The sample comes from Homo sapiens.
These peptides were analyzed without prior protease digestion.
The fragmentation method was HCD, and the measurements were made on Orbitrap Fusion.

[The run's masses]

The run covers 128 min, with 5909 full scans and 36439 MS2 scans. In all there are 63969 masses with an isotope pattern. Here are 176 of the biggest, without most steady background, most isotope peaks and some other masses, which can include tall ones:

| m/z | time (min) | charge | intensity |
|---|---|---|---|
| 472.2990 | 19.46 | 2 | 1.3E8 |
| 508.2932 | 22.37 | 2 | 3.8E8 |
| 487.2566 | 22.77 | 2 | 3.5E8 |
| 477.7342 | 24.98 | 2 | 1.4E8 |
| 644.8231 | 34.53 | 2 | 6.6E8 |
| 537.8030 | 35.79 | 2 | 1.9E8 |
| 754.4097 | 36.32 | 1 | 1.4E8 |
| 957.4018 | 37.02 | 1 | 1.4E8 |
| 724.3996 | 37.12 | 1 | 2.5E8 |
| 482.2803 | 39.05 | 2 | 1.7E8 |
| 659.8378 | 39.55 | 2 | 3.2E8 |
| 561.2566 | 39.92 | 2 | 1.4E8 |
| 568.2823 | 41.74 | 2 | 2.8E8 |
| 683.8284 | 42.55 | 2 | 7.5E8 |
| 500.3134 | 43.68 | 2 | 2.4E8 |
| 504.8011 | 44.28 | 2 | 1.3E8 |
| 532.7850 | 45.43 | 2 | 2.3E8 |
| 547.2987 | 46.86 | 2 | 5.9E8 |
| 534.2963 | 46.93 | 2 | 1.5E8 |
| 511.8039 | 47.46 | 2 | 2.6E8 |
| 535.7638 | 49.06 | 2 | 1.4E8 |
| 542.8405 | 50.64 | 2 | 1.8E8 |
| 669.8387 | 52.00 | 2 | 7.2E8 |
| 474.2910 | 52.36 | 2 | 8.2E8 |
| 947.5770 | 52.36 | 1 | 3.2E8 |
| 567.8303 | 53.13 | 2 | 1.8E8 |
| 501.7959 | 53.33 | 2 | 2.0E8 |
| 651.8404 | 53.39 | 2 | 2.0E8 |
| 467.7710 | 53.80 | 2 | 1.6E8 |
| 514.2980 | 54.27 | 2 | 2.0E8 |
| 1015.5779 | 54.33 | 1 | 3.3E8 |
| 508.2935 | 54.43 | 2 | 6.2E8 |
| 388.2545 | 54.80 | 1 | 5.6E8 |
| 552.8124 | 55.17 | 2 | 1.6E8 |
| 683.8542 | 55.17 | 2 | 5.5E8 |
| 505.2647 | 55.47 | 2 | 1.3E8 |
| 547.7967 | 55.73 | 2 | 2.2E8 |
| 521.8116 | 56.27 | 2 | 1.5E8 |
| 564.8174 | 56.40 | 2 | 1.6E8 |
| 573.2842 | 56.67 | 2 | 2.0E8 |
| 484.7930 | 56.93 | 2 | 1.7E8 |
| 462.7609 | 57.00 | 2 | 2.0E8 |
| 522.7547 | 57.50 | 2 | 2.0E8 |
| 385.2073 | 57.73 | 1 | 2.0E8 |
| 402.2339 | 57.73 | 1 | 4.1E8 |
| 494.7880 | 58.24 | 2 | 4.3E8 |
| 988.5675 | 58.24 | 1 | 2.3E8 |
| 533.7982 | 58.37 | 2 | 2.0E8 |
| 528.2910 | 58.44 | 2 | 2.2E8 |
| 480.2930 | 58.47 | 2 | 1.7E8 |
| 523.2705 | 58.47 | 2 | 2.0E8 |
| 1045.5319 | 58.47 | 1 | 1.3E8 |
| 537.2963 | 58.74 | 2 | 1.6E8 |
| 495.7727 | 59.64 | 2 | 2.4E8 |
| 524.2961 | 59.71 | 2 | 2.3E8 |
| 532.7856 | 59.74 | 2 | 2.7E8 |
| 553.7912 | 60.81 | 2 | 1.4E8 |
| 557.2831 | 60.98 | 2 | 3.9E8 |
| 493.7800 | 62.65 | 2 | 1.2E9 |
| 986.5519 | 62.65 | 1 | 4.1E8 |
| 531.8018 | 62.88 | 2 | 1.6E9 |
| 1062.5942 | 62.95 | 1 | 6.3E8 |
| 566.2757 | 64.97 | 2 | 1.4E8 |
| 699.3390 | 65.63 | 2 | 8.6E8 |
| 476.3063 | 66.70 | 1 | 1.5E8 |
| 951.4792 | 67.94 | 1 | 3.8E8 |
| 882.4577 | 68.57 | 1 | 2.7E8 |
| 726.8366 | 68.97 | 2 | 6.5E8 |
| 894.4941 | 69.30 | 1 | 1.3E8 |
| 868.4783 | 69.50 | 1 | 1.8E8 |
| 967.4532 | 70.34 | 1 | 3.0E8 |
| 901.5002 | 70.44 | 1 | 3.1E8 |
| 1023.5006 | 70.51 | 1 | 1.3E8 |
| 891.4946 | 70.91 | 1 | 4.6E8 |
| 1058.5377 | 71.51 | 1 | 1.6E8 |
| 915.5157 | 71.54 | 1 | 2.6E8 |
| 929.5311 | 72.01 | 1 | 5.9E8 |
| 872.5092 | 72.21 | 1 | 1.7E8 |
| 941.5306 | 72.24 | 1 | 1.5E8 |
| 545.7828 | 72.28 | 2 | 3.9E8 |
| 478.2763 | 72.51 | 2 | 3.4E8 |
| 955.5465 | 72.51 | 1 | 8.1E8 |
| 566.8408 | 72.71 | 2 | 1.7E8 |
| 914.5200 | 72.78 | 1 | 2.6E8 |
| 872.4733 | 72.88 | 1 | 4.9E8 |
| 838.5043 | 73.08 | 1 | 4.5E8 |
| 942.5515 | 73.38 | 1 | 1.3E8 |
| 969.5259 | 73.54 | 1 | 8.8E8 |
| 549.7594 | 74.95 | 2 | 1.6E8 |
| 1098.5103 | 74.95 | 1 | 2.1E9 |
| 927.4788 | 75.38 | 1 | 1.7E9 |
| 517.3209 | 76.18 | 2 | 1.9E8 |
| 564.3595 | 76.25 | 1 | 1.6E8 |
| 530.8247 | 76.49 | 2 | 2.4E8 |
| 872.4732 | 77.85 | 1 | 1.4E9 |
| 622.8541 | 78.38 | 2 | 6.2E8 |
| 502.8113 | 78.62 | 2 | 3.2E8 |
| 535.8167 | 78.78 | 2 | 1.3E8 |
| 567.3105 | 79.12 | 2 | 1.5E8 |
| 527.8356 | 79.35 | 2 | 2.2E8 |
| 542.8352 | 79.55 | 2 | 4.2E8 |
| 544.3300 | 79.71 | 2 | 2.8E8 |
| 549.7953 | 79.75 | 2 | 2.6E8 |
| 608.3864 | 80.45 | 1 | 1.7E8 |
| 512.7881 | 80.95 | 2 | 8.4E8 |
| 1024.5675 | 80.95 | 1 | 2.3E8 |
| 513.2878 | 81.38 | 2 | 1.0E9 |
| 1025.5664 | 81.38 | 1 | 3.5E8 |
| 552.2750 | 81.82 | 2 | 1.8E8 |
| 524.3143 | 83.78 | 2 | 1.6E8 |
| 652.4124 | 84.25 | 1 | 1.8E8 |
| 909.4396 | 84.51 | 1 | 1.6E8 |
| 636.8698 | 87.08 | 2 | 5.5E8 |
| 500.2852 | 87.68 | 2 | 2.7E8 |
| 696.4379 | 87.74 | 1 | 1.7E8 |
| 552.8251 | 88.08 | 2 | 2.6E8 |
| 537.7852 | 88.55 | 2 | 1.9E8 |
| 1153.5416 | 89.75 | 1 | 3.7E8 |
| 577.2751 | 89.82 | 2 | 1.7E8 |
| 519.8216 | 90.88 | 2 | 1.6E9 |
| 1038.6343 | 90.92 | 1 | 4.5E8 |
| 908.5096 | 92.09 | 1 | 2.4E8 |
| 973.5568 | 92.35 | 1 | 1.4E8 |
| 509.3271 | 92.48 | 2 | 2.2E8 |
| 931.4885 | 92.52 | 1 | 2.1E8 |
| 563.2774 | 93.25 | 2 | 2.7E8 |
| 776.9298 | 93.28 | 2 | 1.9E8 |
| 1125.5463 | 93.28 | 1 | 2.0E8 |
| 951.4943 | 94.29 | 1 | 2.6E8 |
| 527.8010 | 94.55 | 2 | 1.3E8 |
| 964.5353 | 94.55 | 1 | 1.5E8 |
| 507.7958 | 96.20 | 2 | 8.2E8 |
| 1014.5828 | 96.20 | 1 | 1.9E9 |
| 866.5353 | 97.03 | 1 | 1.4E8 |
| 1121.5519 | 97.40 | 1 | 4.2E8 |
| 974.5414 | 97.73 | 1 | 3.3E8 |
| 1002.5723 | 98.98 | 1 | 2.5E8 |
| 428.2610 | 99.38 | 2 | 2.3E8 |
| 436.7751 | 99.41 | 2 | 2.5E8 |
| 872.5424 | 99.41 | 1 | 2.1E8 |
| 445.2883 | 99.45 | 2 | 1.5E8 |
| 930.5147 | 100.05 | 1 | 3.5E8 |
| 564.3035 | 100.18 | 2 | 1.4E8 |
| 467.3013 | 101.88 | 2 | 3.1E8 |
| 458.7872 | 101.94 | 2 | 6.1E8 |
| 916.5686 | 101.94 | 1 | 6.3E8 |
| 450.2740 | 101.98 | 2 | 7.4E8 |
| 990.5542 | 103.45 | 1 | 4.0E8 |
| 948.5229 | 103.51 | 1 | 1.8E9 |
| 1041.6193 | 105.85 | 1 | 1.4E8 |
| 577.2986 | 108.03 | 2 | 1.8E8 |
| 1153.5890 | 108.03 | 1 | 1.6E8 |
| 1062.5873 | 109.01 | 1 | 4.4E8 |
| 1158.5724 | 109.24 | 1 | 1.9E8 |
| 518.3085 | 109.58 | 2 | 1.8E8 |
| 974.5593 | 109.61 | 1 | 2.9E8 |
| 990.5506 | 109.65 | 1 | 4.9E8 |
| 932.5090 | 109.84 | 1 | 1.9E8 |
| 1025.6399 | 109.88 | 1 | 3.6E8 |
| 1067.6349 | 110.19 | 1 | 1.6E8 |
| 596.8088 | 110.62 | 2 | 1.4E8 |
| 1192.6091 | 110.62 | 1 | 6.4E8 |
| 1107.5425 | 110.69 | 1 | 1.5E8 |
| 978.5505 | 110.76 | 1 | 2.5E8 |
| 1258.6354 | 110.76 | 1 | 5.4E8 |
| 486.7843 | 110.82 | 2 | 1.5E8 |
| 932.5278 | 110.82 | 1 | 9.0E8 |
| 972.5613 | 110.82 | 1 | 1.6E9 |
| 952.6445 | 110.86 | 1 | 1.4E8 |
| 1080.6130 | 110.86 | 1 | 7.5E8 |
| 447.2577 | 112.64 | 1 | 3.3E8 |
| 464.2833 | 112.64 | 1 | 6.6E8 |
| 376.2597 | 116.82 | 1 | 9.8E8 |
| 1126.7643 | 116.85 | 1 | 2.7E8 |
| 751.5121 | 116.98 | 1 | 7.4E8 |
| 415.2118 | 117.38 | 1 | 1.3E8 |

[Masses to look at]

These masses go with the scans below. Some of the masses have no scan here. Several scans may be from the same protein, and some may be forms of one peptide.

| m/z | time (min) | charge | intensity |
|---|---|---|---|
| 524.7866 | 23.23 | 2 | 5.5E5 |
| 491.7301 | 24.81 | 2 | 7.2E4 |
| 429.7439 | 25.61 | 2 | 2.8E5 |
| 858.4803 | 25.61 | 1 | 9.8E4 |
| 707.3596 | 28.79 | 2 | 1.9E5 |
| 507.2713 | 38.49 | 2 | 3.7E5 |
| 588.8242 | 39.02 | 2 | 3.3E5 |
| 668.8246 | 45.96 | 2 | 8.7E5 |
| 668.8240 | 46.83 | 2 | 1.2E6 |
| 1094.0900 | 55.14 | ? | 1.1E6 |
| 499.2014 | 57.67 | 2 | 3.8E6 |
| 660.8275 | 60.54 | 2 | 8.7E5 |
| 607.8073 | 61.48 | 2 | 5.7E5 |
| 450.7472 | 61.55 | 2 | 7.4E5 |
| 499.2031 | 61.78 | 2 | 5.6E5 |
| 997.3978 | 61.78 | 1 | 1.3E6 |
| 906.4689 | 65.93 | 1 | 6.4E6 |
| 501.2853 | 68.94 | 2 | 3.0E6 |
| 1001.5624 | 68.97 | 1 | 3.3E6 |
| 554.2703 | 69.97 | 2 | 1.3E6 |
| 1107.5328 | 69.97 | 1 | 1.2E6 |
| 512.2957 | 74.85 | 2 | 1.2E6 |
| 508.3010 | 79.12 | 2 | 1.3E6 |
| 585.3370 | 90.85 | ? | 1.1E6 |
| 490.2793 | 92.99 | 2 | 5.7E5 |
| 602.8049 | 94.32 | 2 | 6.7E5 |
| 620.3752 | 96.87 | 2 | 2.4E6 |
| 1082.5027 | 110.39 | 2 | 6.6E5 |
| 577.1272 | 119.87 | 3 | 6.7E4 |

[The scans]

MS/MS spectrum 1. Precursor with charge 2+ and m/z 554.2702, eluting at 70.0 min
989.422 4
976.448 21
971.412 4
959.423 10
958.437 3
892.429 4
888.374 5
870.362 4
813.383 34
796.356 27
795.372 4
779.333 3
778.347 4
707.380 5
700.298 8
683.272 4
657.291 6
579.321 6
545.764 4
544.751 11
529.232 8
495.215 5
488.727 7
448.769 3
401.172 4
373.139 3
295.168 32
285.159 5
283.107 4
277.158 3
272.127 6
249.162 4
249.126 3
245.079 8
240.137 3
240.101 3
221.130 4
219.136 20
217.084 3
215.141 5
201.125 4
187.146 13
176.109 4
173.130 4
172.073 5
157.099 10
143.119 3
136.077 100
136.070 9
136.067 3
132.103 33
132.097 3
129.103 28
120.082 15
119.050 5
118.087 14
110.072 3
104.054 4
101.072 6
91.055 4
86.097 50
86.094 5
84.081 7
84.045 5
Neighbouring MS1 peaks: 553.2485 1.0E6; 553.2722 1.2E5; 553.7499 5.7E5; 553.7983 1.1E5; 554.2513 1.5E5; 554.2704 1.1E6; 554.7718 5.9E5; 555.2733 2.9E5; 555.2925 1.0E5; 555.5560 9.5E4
Peaks accounted for:
m/z 136.077: imm. Y
m/z 86.097: imm. L/I
m/z 813.383: b(8)
m/z 132.103: y(1)
m/z 295.168: y(2)
m/z 129.103: a(2)
m/z 796.356: b(8)-NH3
m/z 976.448: b(9)
m/z 157.099: b(2)
m/z 959.423: b(9)-NH3
m/z 529.232: b(5)
m/z 700.298: b(7)
m/z 245.079: DE internal
m/z 272.127: b(3)
m/z 101.072: imm. Q
m/z 579.321: y(5)
m/z 707.380: y(6)
m/z 84.045: imm. E-H2O
m/z 285.159: GNI internal
m/z 172.073: GN internal
m/z 795.372: b(8)-H2O
m/z 545.764: prec-NH3^2
m/z 401.172: b(4)
m/z 683.272: b(7)-NH3
m/z 373.139: DEQ internal
m/z 277.158: y(2)-H2O
m/z 217.084: DE-CO internal
m/z 958.437: b(9)-H2O
Candidate sequences:
1. GVDEQGNIYL, probability 0.99
From: Myomesin-2 (MYOM2, P54296)

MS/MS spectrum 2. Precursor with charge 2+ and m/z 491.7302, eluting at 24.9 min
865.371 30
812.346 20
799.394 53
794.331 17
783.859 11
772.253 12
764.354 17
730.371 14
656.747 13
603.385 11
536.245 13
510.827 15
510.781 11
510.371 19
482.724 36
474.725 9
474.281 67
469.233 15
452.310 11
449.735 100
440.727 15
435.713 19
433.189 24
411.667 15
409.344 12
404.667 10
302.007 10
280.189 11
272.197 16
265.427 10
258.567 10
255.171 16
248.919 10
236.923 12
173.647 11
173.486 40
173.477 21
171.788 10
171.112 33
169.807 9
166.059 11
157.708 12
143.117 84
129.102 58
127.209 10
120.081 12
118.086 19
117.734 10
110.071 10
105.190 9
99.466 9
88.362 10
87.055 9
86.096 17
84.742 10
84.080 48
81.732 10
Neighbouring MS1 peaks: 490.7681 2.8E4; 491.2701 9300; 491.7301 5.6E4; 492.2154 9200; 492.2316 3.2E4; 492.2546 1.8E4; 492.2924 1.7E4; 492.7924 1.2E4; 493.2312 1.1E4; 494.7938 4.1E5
Peaks accounted for: none
Candidate sequences: no confident match

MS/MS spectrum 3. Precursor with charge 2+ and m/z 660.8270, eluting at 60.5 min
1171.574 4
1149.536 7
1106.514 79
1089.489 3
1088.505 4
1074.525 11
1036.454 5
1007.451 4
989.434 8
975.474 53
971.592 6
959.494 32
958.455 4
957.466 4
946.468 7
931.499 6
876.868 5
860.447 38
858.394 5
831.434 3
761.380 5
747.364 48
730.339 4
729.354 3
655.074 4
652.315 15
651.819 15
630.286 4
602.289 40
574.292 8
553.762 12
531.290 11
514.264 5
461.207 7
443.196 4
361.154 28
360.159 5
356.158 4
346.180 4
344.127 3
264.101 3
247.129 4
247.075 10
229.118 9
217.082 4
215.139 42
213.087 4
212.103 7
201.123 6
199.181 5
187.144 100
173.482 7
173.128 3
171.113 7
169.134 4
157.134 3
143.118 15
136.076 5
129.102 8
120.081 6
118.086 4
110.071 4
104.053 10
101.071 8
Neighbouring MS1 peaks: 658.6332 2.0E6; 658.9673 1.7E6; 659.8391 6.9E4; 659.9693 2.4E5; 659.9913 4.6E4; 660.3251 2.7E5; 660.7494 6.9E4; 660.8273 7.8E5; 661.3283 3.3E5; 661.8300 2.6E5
Peaks accounted for:
m/z 187.144: a(2)
m/z 1106.514: y(9)
m/z 975.474: y(8)
m/z 747.364: y(6)
m/z 215.139: b(2)
m/z 602.289: b(10)^2
m/z 860.447: y(7)
m/z 652.315: prec-NH3^2
m/z 651.819: prec-H2O^2
m/z 553.762: y(9)^2
m/z 531.290: y(4)
m/z 1074.525: b(9)
m/z 247.075: MD internal
m/z 104.053: imm. M
m/z 229.118: y(2)-H2O
m/z 101.071: imm. Q
m/z 574.292: b(5)
m/z 461.207: b(4)
m/z 946.468: b(8)
m/z 201.123: LS internal
m/z 360.159: LMD internal
m/z 514.264: y(4)-NH3
m/z 1088.505: y(9)-H2O
m/z 118.086: y(1)
m/z 730.339: y(6)-NH3
m/z 217.082: SE internal
m/z 346.180: b(3)
m/z 247.129: y(2)
m/z 958.455: y(8)-NH3
m/z 443.196: b(4)-H2O
m/z 957.466: y(8)-H2O
m/z 173.128: LS-CO internal
m/z 1089.489: y(9)-NH3
m/z 729.354: y(6)-H2O
Candidate sequences:
1. TLMDLSERQEV, probability 0.99
From: Rho GTPase-activating protein 7 (DLC1, Q96QB1)

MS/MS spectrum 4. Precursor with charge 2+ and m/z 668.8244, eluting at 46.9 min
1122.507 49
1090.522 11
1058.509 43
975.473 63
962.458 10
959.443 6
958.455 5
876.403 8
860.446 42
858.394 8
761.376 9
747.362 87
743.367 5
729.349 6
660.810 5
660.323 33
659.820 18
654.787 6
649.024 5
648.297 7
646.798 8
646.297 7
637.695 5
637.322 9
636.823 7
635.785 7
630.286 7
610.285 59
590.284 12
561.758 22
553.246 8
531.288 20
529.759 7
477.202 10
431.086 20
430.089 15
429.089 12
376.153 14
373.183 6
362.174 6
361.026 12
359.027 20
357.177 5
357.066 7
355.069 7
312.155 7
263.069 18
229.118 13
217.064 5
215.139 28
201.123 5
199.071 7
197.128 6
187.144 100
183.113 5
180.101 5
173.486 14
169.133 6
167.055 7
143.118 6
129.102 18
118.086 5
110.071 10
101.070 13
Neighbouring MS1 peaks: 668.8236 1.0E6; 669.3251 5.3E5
Relative to scan 3, the neutral mass is about 15.99 Da heavier. Shared peaks include scan 3's b(2), y(1), y(4), y(6), y(7) and y(8). Shifted by that mass: that scan's b(3) to 362.174, b(4) to 477.202, b(5) to 590.284, b(8) to 962.458, b(9) to 1090.522.
Peaks accounted for:
m/z 187.144: a(2)
m/z 747.362: y(6)
m/z 975.473: y(8)
m/z 610.285: b(10)^2
m/z 1122.507: y(9)
m/z 1058.509: y(9)-CH4SO
m/z 860.446: y(7)
m/z 660.323: y(5)
m/z 215.139: b(2)
m/z 561.758: y(9)^2
m/z 531.288: y(4)
m/z 263.069: M[+15.9949]D internal
m/z 659.820: prec-H2O^2
m/z 376.153: LM[+15.9949]D internal
m/z 229.118: y(2)-H2O
m/z 101.070: imm. Q
m/z 590.284: b(5)
m/z 1090.522: b(9)
m/z 962.458: b(8)
m/z 477.202: b(4)
m/z 637.322: prec-CH4SO^2 isotope
m/z 553.246: y(9)-NH3^2
m/z 636.823: prec-CH4SO^2
m/z 529.759: y(9)-CH4SO^2
m/z 373.183: SER internal
m/z 729.349: y(6)-H2O
m/z 362.174: b(3)
m/z 197.128: b(2)-H2O
m/z 118.086: y(1)
m/z 357.177: y(3)-H2O
m/z 958.455: y(8)-NH3
m/z 201.123: LS internal
m/z 183.113: LS-H2O internal
Candidate sequences:
1. TLM[+15.9949]DLSERQEV, probability 0.99
From: Rho GTPase-activating protein 7 (DLC1, Q96QB1)

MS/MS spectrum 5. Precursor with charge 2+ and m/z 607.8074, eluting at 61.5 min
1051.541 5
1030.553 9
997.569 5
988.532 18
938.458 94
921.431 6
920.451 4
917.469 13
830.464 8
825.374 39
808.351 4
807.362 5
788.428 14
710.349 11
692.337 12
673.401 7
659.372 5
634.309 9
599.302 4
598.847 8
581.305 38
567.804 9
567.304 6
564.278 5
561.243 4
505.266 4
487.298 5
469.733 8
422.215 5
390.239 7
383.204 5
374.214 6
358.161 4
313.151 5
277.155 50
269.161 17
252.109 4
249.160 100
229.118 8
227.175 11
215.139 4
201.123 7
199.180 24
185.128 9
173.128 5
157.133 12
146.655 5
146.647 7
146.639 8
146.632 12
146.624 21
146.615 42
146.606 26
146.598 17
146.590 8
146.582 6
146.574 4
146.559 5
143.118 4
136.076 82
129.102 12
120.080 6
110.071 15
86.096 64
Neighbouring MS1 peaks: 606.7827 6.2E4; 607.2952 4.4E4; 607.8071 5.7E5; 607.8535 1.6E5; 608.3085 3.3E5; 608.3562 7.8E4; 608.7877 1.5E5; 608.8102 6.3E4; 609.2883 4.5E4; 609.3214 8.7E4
Peaks accounted for:
m/z 249.160: a(2)
m/z 938.458: y(8)
m/z 136.076: imm. Y
m/z 86.096: imm. L/I
m/z 277.155: b(2)
m/z 825.374: y(7)
m/z 581.305: y(5)
m/z 199.180: IL-CO internal
m/z 269.161: y(2)
m/z 110.071: imm. H
m/z 692.337: y(6)-H2O
m/z 710.349: y(6)
m/z 227.175: IL internal
m/z 634.309: b(5)
m/z 469.733: y(8)^2
m/z 229.118: LD internal
m/z 390.239: b(3)
m/z 201.123: LD-CO internal
m/z 921.431: y(8)-NH3
m/z 383.204: y(3)
m/z 313.151: PTN internal
m/z 807.362: y(7)-H2O
m/z 564.278: y(5)-NH3
m/z 1051.541: y(9)
m/z 505.266: b(4)
m/z 808.351: y(7)-NH3
m/z 252.109: NH internal
m/z 358.161: LDE internal
m/z 920.451: y(8)-H2O
Candidate sequences:
1. YILDEPTNHL, probability 0.99
From: ATP-binding cassette sub-family F member 3 (ABCF3, Q9NUQ8)
Probably mixed in: ALLEDSVIRQA (2+, m/z 607.84): b(2) 185.128, y(3) 374.214, y(4) 487.298, y(6) 673.401, y(7) 788.428, y(8) 917.469, b(9) 997.569, y(9) 1030.553

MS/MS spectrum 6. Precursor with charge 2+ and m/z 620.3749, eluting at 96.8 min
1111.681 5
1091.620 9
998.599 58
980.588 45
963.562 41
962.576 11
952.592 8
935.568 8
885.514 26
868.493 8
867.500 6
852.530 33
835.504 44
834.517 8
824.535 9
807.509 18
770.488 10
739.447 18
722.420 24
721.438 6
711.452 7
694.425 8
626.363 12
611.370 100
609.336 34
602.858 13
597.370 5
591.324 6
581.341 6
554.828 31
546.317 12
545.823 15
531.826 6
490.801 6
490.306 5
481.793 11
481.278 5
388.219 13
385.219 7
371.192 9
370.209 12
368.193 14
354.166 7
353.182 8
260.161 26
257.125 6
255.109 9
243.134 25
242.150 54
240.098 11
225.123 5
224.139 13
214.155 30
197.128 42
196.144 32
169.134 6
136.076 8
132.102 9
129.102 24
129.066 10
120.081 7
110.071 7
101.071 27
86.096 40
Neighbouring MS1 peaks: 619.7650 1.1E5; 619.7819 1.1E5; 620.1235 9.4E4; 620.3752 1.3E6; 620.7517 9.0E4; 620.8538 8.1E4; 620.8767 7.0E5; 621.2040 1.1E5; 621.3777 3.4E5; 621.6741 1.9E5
Peaks accounted for:
m/z 611.370: prec-H2O^2
m/z 998.599: y(8)
m/z 242.150: b(2)
m/z 980.588: b(8)
m/z 835.504: b(7)-NH3
m/z 963.562: b(8)-NH3
m/z 86.096: imm. L/I
m/z 609.336: b(5)-NH3
m/z 852.530: b(7)
m/z 554.828: b(9)^2
m/z 214.155: a(2)
m/z 101.071: a(1)
m/z 885.514: y(7)
m/z 260.161: y(2)
m/z 243.134: y(2)-NH3
m/z 722.420: b(6)-NH3
m/z 739.447: b(6)
m/z 545.823: b(9)-H2O^2
m/z 224.139: b(2)-H2O
m/z 388.219: y(3)
m/z 546.317: b(9)-NH3^2
m/z 626.363: b(5)
m/z 370.209: y(3)-H2O
m/z 481.793: b(8)-H2O^2
m/z 962.576: b(8)-H2O
m/z 770.488: y(6)
m/z 132.102: y(1)
m/z 1091.620: b(9)-NH3
m/z 371.192: y(3)-NH3
m/z 824.535: a(7)
m/z 952.592: a(8)
m/z 834.517: b(7)-H2O
m/z 868.493: y(7)-NH3
m/z 711.452: a(6)
m/z 385.219: LDR internal
m/z 721.438: b(6)-H2O
m/z 490.801: b(8)^2
m/z 257.125: QQ internal
m/z 867.500: y(7)-H2O
m/z 225.123: b(2)-NH3
m/z 1111.681: y(9)
Candidate sequences:
1. QLLDRILQQI, probability 0.99
From: Disheveled-associated activator of morphogenesis 2 (DAAM2, Q86T65)

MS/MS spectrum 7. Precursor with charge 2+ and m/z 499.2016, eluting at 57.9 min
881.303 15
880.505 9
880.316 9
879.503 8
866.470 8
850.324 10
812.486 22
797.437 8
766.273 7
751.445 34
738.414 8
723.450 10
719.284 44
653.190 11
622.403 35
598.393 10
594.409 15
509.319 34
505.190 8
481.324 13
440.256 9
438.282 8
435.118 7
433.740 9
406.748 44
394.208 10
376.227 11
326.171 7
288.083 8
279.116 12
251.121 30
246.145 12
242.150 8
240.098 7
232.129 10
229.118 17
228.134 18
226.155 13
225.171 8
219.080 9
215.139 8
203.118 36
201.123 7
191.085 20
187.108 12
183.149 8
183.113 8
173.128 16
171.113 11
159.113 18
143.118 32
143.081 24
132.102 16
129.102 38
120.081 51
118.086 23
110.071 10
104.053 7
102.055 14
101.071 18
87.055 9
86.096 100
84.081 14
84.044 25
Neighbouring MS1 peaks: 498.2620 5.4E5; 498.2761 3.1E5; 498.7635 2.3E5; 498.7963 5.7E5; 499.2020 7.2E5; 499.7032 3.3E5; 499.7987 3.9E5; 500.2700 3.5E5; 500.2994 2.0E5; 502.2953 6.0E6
Peaks accounted for:
m/z 86.096: imm. L/I
m/z 118.086: y(1)
m/z 191.085: a(2)
m/z 653.190: b(6)
m/z 232.129: y(2)
m/z 87.055: imm. N
m/z 219.080: b(2)
m/z 880.316: b(8)
m/z 766.273: b(7)
m/z 104.053: imm. M
Candidate sequences:
1. SMDDGM[+15.9949]INV, probability 0.98
From: Telomerase protein component 1 (TEP1, Q99973)

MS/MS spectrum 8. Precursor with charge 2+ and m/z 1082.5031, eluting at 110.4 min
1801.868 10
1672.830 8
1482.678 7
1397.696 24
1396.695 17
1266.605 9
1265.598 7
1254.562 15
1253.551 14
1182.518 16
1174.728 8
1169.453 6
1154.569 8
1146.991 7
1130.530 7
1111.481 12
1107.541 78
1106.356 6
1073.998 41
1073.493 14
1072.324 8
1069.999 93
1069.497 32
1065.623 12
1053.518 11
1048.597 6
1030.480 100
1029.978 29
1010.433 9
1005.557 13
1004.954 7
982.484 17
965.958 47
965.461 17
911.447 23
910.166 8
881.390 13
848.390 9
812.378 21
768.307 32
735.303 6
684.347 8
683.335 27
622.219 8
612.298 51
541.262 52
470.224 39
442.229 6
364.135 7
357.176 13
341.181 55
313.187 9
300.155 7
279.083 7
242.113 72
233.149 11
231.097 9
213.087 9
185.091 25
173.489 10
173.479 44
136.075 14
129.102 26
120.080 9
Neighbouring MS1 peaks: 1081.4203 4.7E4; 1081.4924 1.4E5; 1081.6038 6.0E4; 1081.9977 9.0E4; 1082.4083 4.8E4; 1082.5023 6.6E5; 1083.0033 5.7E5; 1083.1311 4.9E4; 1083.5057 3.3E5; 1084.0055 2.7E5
Peaks accounted for:
m/z 242.113: b(3)
m/z 341.181: b(4)
m/z 541.262: b(6)
m/z 612.298: b(7)
m/z 470.224: b(5)
m/z 768.307: y(6)
m/z 1029.978: b(20)^2
m/z 683.335: b(8)
m/z 185.091: b(2)
m/z 1397.696: b(15) isotope
m/z 911.447: b(10)
m/z 812.378: b(9)
m/z 1396.695: b(15)
m/z 965.461: b(19)^2
m/z 982.484: b(11)
m/z 1182.518: y(10)
m/z 1254.562: y(11) isotope
m/z 1073.493: prec-H2O^2
m/z 1253.551: y(11)
m/z 357.176: AGVE internal
m/z 881.390: y(7)
m/z 1111.481: y(9)
m/z 1053.518: b(12)
m/z 1266.605: b(14)-H2O isotope
m/z 1010.433: y(8)
m/z 231.097: TE internal
m/z 313.187: a(4)
m/z 213.087: TE-H2O internal
m/z 1154.569: b(13)
m/z 364.135: y(3)
m/z 300.155: VEA internal
m/z 1265.598: b(14)-H2O
m/z 442.229: a(5)
Candidate sequences:
1. [+42.0106]-AAGVEAAAEVAATEIKM[+15.9949]EEES, probability 0.99
From: Heterogeneous nuclear ribonucleoprotein M (HNRNPM, P52272)

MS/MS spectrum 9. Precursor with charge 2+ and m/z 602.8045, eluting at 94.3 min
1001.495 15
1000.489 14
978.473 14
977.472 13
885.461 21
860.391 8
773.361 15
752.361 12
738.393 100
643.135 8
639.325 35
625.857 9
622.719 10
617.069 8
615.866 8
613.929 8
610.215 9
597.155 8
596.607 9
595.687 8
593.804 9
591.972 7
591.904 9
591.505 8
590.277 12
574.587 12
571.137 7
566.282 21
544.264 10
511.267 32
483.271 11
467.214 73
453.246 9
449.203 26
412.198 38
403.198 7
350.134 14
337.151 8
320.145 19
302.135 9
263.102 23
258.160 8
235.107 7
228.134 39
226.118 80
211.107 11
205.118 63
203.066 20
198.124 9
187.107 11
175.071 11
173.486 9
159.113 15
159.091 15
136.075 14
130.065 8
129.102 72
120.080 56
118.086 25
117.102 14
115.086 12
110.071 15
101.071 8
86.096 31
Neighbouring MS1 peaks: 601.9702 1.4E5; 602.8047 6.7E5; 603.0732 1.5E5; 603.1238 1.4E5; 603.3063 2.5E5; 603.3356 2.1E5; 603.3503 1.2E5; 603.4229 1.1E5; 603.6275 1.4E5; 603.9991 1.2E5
Peaks accounted for:
m/z 738.393: b(6)
m/z 226.118: QP internal
m/z 467.214: y(4)
m/z 205.118: y(2)
m/z 120.080: imm. F
m/z 228.134: b(2)
m/z 412.198: PQW internal
m/z 639.325: b(5)
m/z 511.267: PQWV internal
m/z 449.203: y(4)-H2O
m/z 118.086: y(1)
m/z 263.102: FD internal
m/z 885.461: b(7)
m/z 566.282: y(5)
m/z 203.066: DS internal
m/z 320.145: y(3)
m/z 1001.495: b(8) isotope
m/z 773.361: PQWVFD internal
m/z 159.091: imm. W
m/z 350.134: FDS internal
m/z 1000.489: b(8)
m/z 978.473: y(8) isotope
m/z 977.472: y(8)
m/z 752.361: y(6)
m/z 175.071: DS-CO internal
m/z 211.107: b(2)-NH3
m/z 187.107: y(2)-H2O
m/z 593.804: prec-H2O^2
m/z 302.135: y(3)-H2O
m/z 453.246: b(4)
m/z 198.124: QP-CO internal
m/z 101.071: imm. Q
m/z 235.107: FD-CO internal
Candidate sequences:
1. VQPQWVFDSV, probability 0.99
From: Pescadillo homolog (PES1, O00541)

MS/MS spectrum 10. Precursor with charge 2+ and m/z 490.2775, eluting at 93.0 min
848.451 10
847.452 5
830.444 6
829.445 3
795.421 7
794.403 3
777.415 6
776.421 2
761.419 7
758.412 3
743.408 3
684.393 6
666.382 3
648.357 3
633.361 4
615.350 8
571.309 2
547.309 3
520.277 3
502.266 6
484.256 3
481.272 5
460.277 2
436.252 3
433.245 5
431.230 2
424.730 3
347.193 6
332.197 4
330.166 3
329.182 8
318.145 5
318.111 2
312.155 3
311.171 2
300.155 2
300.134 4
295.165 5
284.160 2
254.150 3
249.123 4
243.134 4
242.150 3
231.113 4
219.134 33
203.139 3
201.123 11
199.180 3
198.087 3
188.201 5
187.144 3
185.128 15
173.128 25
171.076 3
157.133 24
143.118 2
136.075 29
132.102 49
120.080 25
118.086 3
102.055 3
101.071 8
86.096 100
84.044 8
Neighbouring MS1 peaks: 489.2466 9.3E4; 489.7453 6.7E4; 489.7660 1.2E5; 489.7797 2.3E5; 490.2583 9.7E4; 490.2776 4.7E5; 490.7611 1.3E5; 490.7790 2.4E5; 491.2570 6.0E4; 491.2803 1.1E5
Peaks accounted for:
m/z 86.096: imm. L/I
m/z 132.102: y(1)
m/z 219.134: y(2)
m/z 120.080: imm. F
m/z 157.133: a(2)
m/z 185.128: b(2)
m/z 201.123: y(2)-H2O
m/z 848.451: b(8)
m/z 329.182: y(3)-H2O
m/z 84.044: imm. Q-NH3
m/z 101.071: imm. Q
m/z 615.350: b(6)-H2O
m/z 795.421: y(7)
m/z 761.419: b(7)
m/z 347.193: y(3)
m/z 830.444: b(8)-H2O
m/z 502.266: b(5)-H2O
m/z 777.415: y(7)-H2O
m/z 481.272: prec-H2O^2
m/z 433.245: b(4)
m/z 332.197: b(3)
m/z 249.123: FT internal
m/z 633.361: b(6)
m/z 231.113: FT-H2O internal
m/z 743.408: b(7)-H2O
m/z 242.150: IQ internal
m/z 547.309: y(5)
m/z 330.166: y(3)-NH3
m/z 648.357: y(6)
m/z 520.277: b(5)
m/z 460.277: y(4)
Candidate sequences:
1. ALFTSIQSL, probability 0.99
From: Autophagy-related protein 9A (ATG9A, Q7Z3C6)

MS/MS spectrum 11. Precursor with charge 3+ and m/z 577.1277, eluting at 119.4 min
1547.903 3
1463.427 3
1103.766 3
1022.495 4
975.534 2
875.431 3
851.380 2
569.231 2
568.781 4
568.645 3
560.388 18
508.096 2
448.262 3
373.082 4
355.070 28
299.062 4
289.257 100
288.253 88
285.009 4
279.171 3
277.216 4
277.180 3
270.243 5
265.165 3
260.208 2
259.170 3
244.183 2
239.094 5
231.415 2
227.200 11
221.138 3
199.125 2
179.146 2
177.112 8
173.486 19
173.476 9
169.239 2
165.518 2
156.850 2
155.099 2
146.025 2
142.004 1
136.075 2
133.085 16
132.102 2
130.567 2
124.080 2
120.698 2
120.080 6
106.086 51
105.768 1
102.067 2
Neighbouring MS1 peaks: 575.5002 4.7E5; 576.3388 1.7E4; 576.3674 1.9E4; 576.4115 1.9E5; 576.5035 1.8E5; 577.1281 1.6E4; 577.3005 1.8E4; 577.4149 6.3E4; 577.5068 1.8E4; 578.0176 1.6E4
Peaks accounted for: none
Candidate sequences: no reliable match

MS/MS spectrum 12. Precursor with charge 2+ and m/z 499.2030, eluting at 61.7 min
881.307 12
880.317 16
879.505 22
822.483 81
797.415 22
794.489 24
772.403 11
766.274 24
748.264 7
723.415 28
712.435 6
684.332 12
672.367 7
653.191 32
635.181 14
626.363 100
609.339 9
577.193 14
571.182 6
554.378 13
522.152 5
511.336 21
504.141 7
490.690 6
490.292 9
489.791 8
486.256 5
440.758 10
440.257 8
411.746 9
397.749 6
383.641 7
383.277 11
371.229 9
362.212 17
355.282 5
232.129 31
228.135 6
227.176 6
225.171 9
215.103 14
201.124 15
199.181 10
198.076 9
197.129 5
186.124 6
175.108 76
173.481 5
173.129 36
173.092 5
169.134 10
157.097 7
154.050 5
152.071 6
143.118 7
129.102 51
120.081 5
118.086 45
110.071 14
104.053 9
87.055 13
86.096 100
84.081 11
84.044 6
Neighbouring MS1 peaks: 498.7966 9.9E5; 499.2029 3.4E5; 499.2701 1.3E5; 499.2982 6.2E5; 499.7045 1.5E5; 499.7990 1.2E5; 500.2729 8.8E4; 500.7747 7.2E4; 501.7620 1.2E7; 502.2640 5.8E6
Same precursor as scan 7, but 4 min later. A modification may sit on another residue here, which would move the fragments between the two sites. The peaks in common include that scan's b(6), b(7), b(8), y(1) and y(2).
Peaks accounted for:
m/z 86.096: imm. L/I
m/z 118.086: y(1)
m/z 653.191: b(6)
m/z 232.129: y(2)
m/z 766.274: b(7)
m/z 880.317: b(8)
m/z 215.103: y(2)-NH3
m/z 635.181: b(6)-H2O
m/z 87.055: imm. N
m/z 104.053: imm. M
m/z 748.264: b(7)-H2O
m/z 504.141: b(5)-H2O
m/z 490.690: prec-NH3^2
m/z 522.152: b(5)
Candidate sequences:
1. SM[+15.9949]DDGMINV, probability 0.95
From: Telomerase protein component 1 (TEP1, Q99973)
Probably mixed in: RLLQDPVGV (2+, m/z 498.80): y(2) 175.108, y(4) 371.229, b(3) 383.277, y(5) 486.256, b(4) 511.336, b(5) 626.363, b(6) 723.415, b(7) 822.483, b(8) 879.505

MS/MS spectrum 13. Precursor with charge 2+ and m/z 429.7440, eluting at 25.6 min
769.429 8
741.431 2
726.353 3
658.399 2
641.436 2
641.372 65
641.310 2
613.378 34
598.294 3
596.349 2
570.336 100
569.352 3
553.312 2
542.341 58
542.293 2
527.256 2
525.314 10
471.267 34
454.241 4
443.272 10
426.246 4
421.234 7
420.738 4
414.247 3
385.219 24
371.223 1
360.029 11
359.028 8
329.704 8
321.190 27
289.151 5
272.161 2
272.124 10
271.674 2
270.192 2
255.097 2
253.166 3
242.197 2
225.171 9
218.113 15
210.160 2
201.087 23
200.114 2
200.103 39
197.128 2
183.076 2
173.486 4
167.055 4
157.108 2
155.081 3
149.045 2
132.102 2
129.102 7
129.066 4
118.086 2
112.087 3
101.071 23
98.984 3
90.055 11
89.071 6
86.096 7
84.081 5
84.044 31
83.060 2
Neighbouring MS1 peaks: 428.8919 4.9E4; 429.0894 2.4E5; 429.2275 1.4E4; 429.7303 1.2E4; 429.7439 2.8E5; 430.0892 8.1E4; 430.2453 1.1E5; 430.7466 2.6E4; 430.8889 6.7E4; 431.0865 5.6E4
Peaks accounted for:
m/z 570.336: b(6)
m/z 641.372: b(7)
m/z 542.341: a(6)
m/z 200.103: y(2)-H2O
m/z 613.378: a(7)
m/z 471.267: b(5)
m/z 84.044: imm. Q-NH3
m/z 321.190: b(7)^2
m/z 385.219: b(8)^2
m/z 101.071: imm. Q
m/z 201.087: y(2)-NH3
m/z 218.113: y(2)
m/z 90.055: y(1)
m/z 272.124: y(3)-NH3
m/z 443.272: a(5)
m/z 769.429: b(8)
m/z 86.096: imm. L/I
m/z 421.234: prec-NH3^2
m/z 289.151: y(3)
m/z 454.241: b(5)-NH3
m/z 420.738: prec-H2O^2
m/z 414.247: b(4)
m/z 112.087: imm. R-NH3
m/z 253.166: b(2)-NH3
m/z 553.312: b(6)-NH3
m/z 741.431: a(8)
m/z 270.192: b(2)
m/z 242.197: a(2)
Candidate sequences:
1. RLSGGVAQA, probability 0.99
From: TMF-regulated nuclear protein 1 (TRNP1, Q6NT89)

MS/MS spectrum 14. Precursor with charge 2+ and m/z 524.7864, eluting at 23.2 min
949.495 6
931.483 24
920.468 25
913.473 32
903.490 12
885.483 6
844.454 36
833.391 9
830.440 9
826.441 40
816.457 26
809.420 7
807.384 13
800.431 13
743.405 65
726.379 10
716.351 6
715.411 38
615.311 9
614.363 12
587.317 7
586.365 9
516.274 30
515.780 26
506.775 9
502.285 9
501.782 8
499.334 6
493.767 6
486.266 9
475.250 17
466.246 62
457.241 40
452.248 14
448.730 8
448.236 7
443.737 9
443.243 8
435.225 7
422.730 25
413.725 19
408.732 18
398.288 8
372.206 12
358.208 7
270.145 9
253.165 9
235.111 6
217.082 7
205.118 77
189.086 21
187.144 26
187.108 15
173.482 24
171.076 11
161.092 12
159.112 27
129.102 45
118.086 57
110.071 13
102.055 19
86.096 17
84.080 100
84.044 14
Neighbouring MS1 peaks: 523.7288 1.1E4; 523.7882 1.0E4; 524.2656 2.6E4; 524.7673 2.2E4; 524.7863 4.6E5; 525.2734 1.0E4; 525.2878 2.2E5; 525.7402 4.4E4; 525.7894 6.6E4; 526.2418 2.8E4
Peaks accounted for:
m/z 84.080: imm. K-NH3
m/z 205.118: y(2)
m/z 743.405: b(6)
m/z 466.246: b(8)^2
m/z 118.086: y(1)
m/z 826.441: b(7)-H2O
m/z 457.241: b(8)-H2O^2
m/z 715.411: a(6)
m/z 844.454: b(7)
m/z 913.473: b(8)-H2O
m/z 516.274: prec-NH3^2
m/z 816.457: a(7)
m/z 515.780: prec-H2O^2
m/z 422.730: b(7)^2
m/z 920.468: y(8)
m/z 931.483: b(8)
m/z 189.086: TS internal
m/z 413.725: b(7)-H2O^2
m/z 102.055: imm. E
m/z 86.096: imm. L/I
m/z 187.108: y(2)-H2O
m/z 84.044: imm. E-H2O
m/z 807.384: y(7)
m/z 161.092: TS-CO internal
m/z 903.490: a(8)
m/z 372.206: b(6)^2
m/z 614.363: b(5)
m/z 171.076: TS-H2O internal
m/z 726.379: b(6)-NH3
m/z 586.365: a(5)
m/z 486.266: LRES internal
m/z 398.288: b(3)
m/z 217.082: ES internal
Candidate sequences:
1. KLRESETSV, probability 0.99
From: Ubiquitin carboxyl-terminal hydrolase 25 (USP25, Q9UHP3)

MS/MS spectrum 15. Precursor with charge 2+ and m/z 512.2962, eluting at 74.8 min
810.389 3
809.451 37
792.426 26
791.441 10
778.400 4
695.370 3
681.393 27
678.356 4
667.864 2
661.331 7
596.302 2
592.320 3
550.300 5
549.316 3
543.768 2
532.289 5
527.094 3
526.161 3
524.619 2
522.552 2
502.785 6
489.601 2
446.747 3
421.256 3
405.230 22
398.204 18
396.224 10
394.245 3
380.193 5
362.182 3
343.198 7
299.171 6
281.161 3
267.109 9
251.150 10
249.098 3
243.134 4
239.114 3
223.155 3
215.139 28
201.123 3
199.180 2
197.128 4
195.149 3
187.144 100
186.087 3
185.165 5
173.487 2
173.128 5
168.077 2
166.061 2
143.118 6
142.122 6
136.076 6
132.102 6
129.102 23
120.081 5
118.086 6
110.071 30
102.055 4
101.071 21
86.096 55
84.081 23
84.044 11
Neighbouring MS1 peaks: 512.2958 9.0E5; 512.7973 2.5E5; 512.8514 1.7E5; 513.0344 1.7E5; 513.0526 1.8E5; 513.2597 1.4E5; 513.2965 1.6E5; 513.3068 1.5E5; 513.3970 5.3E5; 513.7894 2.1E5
Peaks accounted for:
m/z 187.144: a(2)
m/z 86.096: imm. L/I
m/z 809.451: y(7)
m/z 110.071: imm. H
m/z 215.139: b(2)
m/z 681.393: y(6)
m/z 792.426: y(7)-NH3
m/z 405.230: y(7)^2
m/z 101.071: imm. Q
m/z 398.204: y(3)
m/z 84.044: imm. E-H2O
m/z 791.441: y(7)-H2O
m/z 396.224: y(7)-H2O^2
m/z 251.150: LH internal
m/z 267.109: HE internal
m/z 343.198: b(3)
m/z 132.102: y(1)
m/z 299.171: IQG internal
m/z 380.193: y(3)-H2O
m/z 243.134: y(2)-H2O
m/z 102.055: imm. E
m/z 197.128: b(2)-H2O
m/z 421.256: GILH internal
m/z 239.114: HE-CO internal
m/z 446.747: b(8)^2
m/z 223.155: LH-CO internal
m/z 249.098: HE-H2O internal
m/z 186.087: QG internal
Candidate sequences:
1. TIQGILHEI, probability 0.98
From: Lysosomal-trafficking regulator (LYST, Q99698)

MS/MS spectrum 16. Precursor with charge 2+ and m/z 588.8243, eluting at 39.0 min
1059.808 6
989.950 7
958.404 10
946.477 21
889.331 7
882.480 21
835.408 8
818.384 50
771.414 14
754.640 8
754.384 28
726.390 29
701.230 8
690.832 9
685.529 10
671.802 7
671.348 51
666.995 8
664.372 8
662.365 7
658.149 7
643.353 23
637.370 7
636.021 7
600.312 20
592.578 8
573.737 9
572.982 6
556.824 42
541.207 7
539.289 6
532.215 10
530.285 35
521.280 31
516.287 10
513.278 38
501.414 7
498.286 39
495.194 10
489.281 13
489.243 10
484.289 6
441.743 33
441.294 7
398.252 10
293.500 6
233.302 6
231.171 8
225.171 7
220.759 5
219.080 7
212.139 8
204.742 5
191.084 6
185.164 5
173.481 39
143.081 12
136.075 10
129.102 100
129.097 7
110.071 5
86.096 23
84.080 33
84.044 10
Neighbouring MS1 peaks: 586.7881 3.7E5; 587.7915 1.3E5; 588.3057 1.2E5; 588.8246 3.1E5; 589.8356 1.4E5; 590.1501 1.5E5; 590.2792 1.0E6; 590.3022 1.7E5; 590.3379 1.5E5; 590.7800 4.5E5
Peaks accounted for:
m/z 671.348: b(6)
m/z 818.384: b(7)
m/z 556.824: prec-CH4SO^2
m/z 513.278: b(4)
m/z 530.285: b(9)^2
m/z 84.080: imm. K-NH3
m/z 521.280: b(9)-H2O^2
m/z 754.384: b(7)-CH4SO
m/z 86.096: imm. L/I
m/z 643.353: a(6)
m/z 882.480: b(8)-CH4SO
m/z 946.477: b(8)
m/z 600.312: b(5)
m/z 398.252: b(3)
m/z 84.044: imm. Q-NH3
m/z 664.372: y(6)
m/z 231.171: y(2)
Candidate sequences:
1. RLQDSAM[+15.9949]KLV, probability 0.99
From: Cullin-5 (CUL5, Q93034)

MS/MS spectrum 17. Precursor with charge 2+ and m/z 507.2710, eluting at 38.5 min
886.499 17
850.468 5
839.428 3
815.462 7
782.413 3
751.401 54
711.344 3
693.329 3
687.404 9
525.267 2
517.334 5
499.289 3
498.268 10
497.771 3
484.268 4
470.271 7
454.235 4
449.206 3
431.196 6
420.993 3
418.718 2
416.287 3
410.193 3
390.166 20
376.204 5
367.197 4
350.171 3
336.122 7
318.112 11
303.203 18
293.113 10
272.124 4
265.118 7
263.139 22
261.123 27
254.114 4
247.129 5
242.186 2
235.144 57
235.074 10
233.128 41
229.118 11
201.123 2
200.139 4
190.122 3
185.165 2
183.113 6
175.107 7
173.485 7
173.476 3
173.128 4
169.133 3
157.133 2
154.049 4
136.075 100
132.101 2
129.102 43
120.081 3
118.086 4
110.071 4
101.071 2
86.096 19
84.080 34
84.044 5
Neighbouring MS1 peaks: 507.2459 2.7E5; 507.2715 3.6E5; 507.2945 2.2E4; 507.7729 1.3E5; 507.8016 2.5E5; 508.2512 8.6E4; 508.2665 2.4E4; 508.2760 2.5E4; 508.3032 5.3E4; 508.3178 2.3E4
Peaks accounted for:
m/z 136.075: imm. Y
m/z 235.144: a(2)
m/z 751.401: y(7)
m/z 84.080: imm. K-NH3
m/z 263.139: b(2)
m/z 86.096: imm. L/I
m/z 303.203: y(3)
m/z 318.112: SM[+15.9949]T-H2O internal
m/z 498.268: prec-H2O^2
m/z 235.074: SM[+15.9949] internal
m/z 687.404: y(7)-CH4SO
m/z 336.122: SM[+15.9949]T internal
m/z 175.107: y(2)
m/z 376.204: y(7)^2
m/z 517.334: y(5)
m/z 850.468: y(8)
m/z 118.086: y(1)
m/z 367.197: y(7)-H2O^2
m/z 449.206: SM[+15.9949]TI internal
m/z 416.287: y(4)
m/z 693.329: b(6)-H2O
m/z 350.171: b(3)
m/z 711.344: b(6)
m/z 839.428: b(7)
m/z 242.186: IK internal
Candidate sequences:
1. YVSM[+15.9949]TIKGV, probability 0.99
From: Myomesin-2 (MYOM2, P54296)

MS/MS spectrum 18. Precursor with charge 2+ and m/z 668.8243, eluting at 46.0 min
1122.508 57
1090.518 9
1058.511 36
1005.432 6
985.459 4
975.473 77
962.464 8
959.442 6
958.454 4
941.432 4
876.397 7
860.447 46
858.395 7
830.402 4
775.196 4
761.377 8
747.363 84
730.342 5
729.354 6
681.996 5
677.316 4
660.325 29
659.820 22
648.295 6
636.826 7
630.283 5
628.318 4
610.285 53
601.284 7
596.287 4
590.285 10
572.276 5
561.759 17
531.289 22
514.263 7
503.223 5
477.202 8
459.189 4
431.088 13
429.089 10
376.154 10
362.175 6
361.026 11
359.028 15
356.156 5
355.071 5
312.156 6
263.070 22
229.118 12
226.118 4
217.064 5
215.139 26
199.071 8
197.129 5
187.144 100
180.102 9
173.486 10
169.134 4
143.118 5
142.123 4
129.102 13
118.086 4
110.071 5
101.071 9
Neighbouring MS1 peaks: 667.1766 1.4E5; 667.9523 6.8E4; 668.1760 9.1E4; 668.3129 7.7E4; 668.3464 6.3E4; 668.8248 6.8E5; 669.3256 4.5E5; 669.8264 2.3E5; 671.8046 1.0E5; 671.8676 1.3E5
The same precursor as scan 4. Recurring here: scan 4's y(1), y(4), y(5), y(6), y(7), y(8), y(9) and y(9)^2.
Peaks accounted for:
m/z 187.144: a(2)
m/z 747.363: y(6)
m/z 975.473: y(8)
m/z 1122.508: y(9)
m/z 610.285: b(10)^2
m/z 860.447: y(7)
m/z 1058.511: y(9)-CH4SO
m/z 660.325: y(5)
m/z 215.139: b(2)
m/z 531.289: y(4)
m/z 263.070: M[+15.9949]D internal
m/z 659.820: prec-H2O^2
m/z 561.759: y(9)^2
m/z 229.118: y(2)-H2O
m/z 376.154: LM[+15.9949]D internal
m/z 590.285: b(5)
m/z 1090.518: b(9)
m/z 101.071: imm. Q
m/z 962.464: b(8)
m/z 477.202: b(4)
m/z 636.826: prec-CH4SO^2
m/z 514.263: y(4)-NH3
m/z 601.284: b(10)-H2O^2
m/z 362.175: b(3)
m/z 729.354: y(6)-H2O
m/z 572.276: b(5)-H2O
m/z 730.342: y(6)-NH3
m/z 197.129: b(2)-H2O
m/z 958.454: y(8)-NH3
m/z 459.189: b(4)-H2O
m/z 118.086: y(1)
m/z 677.316: b(6)
Candidate sequences:
1. TLM[+15.9949]DLSERQEV, probability 0.99
From: Rho GTPase-activating protein 7 (DLC1, Q96QB1)

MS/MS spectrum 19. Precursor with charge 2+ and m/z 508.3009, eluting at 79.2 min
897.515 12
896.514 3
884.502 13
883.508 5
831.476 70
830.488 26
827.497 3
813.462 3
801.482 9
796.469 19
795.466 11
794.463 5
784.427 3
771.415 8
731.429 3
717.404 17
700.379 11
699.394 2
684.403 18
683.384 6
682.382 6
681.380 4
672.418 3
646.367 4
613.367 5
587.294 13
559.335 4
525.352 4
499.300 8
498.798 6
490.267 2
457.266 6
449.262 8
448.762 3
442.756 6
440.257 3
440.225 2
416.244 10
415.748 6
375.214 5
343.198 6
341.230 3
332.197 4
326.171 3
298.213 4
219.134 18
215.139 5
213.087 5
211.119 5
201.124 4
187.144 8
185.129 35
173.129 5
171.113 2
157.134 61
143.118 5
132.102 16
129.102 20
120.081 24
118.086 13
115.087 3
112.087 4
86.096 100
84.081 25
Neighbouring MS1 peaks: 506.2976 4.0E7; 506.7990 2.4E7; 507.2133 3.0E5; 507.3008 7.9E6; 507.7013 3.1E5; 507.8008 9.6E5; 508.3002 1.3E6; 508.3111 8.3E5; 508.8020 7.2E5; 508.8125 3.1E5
Peaks accounted for:
m/z 86.096: imm. L/I
m/z 831.476: y(7)
m/z 157.134: a(2)
m/z 185.129: b(2)
m/z 120.081: imm. F
m/z 684.403: y(6)
m/z 132.102: y(1)
m/z 884.502: b(8)
m/z 416.244: y(7)^2
m/z 771.415: b(7)
m/z 499.300: prec-H2O^2
m/z 442.756: b(8)^2
m/z 457.266: y(4)
m/z 613.367: y(5)
m/z 213.087: PD internal
m/z 375.214: FAR internal
m/z 559.335: b(5)
m/z 332.197: b(3)
m/z 112.087: imm. R-NH3
m/z 813.462: y(7)-H2O
m/z 326.171: PDL internal
m/z 440.225: ARPD internal
Candidate sequences:
1. ALFARPDLL, probability 0.99
From: ATP-binding cassette sub-family F member 3 (ABCF3, Q9NUQ8)

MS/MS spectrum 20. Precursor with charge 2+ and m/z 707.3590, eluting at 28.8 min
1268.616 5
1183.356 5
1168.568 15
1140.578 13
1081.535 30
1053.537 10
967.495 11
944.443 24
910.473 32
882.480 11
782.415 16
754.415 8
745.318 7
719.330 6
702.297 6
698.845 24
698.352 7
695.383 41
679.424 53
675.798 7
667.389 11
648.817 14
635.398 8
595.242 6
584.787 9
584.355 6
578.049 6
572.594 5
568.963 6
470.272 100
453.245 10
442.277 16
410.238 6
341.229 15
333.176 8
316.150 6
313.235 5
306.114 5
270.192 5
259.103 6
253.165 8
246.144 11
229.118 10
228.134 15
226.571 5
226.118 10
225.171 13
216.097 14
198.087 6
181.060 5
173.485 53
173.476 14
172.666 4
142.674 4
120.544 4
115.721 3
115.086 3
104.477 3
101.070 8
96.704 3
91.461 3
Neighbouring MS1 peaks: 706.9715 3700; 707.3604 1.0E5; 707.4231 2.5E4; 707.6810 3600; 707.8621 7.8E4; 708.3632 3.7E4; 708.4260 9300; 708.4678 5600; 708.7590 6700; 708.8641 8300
Peaks accounted for:
m/z 470.272: b(4)
m/z 695.383: b(6)
m/z 910.473: b(8)
m/z 1081.535: b(10)
m/z 944.443: y(9)
m/z 698.845: prec-NH3^2
m/z 782.415: b(7)
m/z 442.277: a(4)
m/z 341.229: b(3)
m/z 1168.568: b(11)
m/z 228.134: y(2)-H2O
m/z 648.817: b(12)^2
m/z 216.097: QS internal
m/z 1140.578: a(11)
m/z 967.495: b(9)
m/z 667.389: a(6)
m/z 882.480: a(8)
m/z 246.144: y(2)
m/z 226.118: PQ internal
m/z 1053.537: a(10)
m/z 453.245: b(4)-NH3
m/z 229.118: y(2)-NH3
m/z 584.787: b(11)^2
m/z 101.070: imm. Q
m/z 754.415: a(7)
m/z 253.165: b(2)-NH3
m/z 333.176: y(3)
m/z 698.352: prec-H2O^2
m/z 198.087: QS-H2O internal
m/z 316.150: y(3)-NH3
m/z 719.330: y(7)
m/z 259.103: GNS internal
m/z 313.235: a(3)
m/z 270.192: b(2)
Candidate sequences:
1. RLAEPQSQGNSQV, probability 0.99
From: ATP-binding cassette sub-family F member 3 (ABCF3, Q9NUQ8)

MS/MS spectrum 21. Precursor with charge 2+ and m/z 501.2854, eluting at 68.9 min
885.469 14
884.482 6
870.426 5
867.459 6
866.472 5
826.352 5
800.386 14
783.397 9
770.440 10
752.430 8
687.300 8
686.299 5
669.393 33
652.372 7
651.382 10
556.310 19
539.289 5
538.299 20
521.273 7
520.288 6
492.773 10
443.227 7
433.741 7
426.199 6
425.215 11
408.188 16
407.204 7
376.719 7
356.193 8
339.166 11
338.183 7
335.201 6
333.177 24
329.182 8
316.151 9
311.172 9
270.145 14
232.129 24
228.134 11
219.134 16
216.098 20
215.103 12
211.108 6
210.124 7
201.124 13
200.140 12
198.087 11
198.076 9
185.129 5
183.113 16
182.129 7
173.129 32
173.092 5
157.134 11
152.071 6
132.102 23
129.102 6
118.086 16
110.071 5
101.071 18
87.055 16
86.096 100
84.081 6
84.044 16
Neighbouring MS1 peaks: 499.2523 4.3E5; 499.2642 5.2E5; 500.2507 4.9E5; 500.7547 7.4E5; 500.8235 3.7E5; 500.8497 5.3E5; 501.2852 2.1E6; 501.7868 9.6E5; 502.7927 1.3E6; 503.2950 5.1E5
Peaks accounted for:
m/z 86.096: imm. L/I
m/z 669.393: b(6)
m/z 173.129: SL-CO internal
m/z 333.177: y(3)
m/z 232.129: y(2)
m/z 216.098: QS internal
m/z 538.299: b(5)-H2O
m/z 556.310: b(5)
m/z 101.071: a(1)
m/z 183.113: SL-H2O internal
m/z 87.055: imm. N
m/z 118.086: y(1)
m/z 84.044: imm. Q-NH3
m/z 201.124: SL internal
m/z 200.140: a(2)
m/z 215.103: y(2)-NH3
m/z 228.134: b(2)
m/z 198.087: QS-H2O internal
m/z 425.215: b(4)-H2O
m/z 339.166: b(3)-NH3
m/z 492.773: prec-NH3^2
m/z 770.440: b(7)
m/z 651.382: b(6)-H2O
m/z 316.151: y(3)-NH3
m/z 311.172: QSL-H2O internal
m/z 752.430: b(7)-H2O
m/z 329.182: QSL internal
m/z 356.193: b(3)
m/z 338.183: b(3)-H2O
m/z 443.227: b(4)
m/z 210.124: b(2)-H2O
m/z 652.372: b(6)-NH3
m/z 867.459: b(8)-NH3
m/z 884.482: b(8)
m/z 426.199: b(4)-NH3
m/z 211.108: b(2)-NH3
m/z 866.472: b(8)-H2O
m/z 539.289: b(5)-NH3
Candidate sequences:
1. QVQSLITNV, probability 0.99
From: Keratin, type I cuticular Ha1 (KRT31, Q15323) (or a close relative), a common contaminant

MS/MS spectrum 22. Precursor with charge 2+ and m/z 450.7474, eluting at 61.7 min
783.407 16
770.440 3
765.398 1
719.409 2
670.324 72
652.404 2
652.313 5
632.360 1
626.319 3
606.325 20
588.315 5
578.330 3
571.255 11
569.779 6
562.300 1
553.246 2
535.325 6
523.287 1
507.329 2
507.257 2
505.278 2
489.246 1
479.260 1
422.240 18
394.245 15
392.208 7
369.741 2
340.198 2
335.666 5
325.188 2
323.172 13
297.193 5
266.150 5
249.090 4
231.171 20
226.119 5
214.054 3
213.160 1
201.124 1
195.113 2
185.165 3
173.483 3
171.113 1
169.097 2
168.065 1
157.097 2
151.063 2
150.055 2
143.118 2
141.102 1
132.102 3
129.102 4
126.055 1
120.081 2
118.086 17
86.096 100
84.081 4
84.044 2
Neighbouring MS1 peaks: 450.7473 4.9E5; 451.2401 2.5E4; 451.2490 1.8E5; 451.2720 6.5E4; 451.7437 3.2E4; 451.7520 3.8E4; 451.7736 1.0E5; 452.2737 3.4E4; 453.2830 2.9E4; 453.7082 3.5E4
Peaks accounted for:
m/z 86.096: imm. L/I
m/z 670.324: b(7)
m/z 606.325: b(7)-CH4SO
m/z 231.171: y(2)
m/z 422.240: PPAGV internal
m/z 118.086: y(1)
m/z 783.407: b(8)
m/z 323.172: PPAG internal
m/z 571.255: b(6)
m/z 535.325: PPAGVI internal
m/z 266.150: PPA internal
m/z 652.313: b(7)-H2O
m/z 226.119: PAG internal
m/z 129.102: GV-CO internal
m/z 249.090: b(2)
m/z 325.188: PAGV internal
m/z 507.257: b(6)-CH4SO
m/z 719.409: b(8)-CH4SO
m/z 553.246: b(6)-H2O
m/z 652.404: y(7)
m/z 195.113: PP internal
m/z 157.097: GV internal
m/z 169.097: PA internal
m/z 765.398: b(8)-H2O
m/z 141.102: PA-CO internal
m/z 213.160: y(2)-H2O
Candidate sequences:
1. TM[+15.9949]PPAGVIV, probability 0.99
From: Protein TALPID3 (KIAA0586, Q9BVV6)

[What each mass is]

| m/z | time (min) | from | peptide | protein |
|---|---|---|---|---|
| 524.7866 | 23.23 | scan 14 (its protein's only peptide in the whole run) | KLRESETSV | USP25 (rests on one peptide) |
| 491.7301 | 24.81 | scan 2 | unknown | - |
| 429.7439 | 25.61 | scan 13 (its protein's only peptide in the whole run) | RLSGGVAQA | TRNP1 (rests on one peptide) |
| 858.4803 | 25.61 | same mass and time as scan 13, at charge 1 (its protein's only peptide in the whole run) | RLSGGVAQA | TRNP1 (rests on one peptide) |
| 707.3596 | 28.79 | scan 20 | RLAEPQSQGNSQV | ABCF3 |
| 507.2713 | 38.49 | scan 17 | YVSM[+15.9949]TIKGV | MYOM2 |
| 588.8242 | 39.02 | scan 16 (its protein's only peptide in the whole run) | RLQDSAM[+15.9949]KLV | CUL5 (rests on one peptide) |
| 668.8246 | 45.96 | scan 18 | TLM[+15.9949]DLSERQEV | DLC1 |
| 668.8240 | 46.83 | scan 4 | TLM[+15.9949]DLSERQEV | DLC1 |
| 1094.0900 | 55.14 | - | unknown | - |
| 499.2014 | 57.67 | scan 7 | SMDDGM[+15.9949]INV | TEP1 |
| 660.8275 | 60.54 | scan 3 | TLMDLSERQEV | DLC1 |
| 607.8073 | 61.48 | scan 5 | YILDEPTNHL | ABCF3 |
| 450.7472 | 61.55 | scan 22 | TM[+15.9949]PPAGVIV | KIAA0586 |
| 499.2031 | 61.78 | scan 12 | SM[+15.9949]DDGMINV | TEP1 |
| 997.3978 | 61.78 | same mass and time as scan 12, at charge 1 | SM[+15.9949]DDGMINV | TEP1 |
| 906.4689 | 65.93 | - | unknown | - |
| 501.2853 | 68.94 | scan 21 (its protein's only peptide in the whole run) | QVQSLITNV | KRT31 (or a close relative), a contaminant (rests on one peptide) |
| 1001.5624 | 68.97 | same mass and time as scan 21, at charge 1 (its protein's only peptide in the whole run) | QVQSLITNV | KRT31 (or a close relative), a contaminant (rests on one peptide) |
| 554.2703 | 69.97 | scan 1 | GVDEQGNIYL | MYOM2 |
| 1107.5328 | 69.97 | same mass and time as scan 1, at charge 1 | GVDEQGNIYL | MYOM2 |
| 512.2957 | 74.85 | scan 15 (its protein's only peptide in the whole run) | TIQGILHEI | LYST (rests on one peptide) |
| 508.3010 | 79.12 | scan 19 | ALFARPDLL | ABCF3 |
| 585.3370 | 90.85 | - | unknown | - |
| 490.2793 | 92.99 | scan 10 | ALFTSIQSL | ATG9A |
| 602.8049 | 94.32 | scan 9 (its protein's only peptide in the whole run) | VQPQWVFDSV | PES1 (rests on one peptide) |
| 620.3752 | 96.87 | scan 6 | QLLDRILQQI | DAAM2 |
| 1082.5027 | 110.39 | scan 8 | [+42.0106]-AAGVEAAAEVAATEIKM[+15.9949]EEES | HNRNPM |
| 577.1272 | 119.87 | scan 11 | unknown | - |

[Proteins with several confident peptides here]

- Scans 1 and 17: 2 peptides of Myomesin-2 (MYOM2, P54296). These scans cover residues 919-928 and 1400-1408 of its 1465 residues.
- Scans 5, 19 and 20: 3 peptides of ATP-binding cassette sub-family F member 3 (ABCF3, Q9NUQ8). These scans cover residues 73-85, 341-349 and 632-641 of its 709 residues.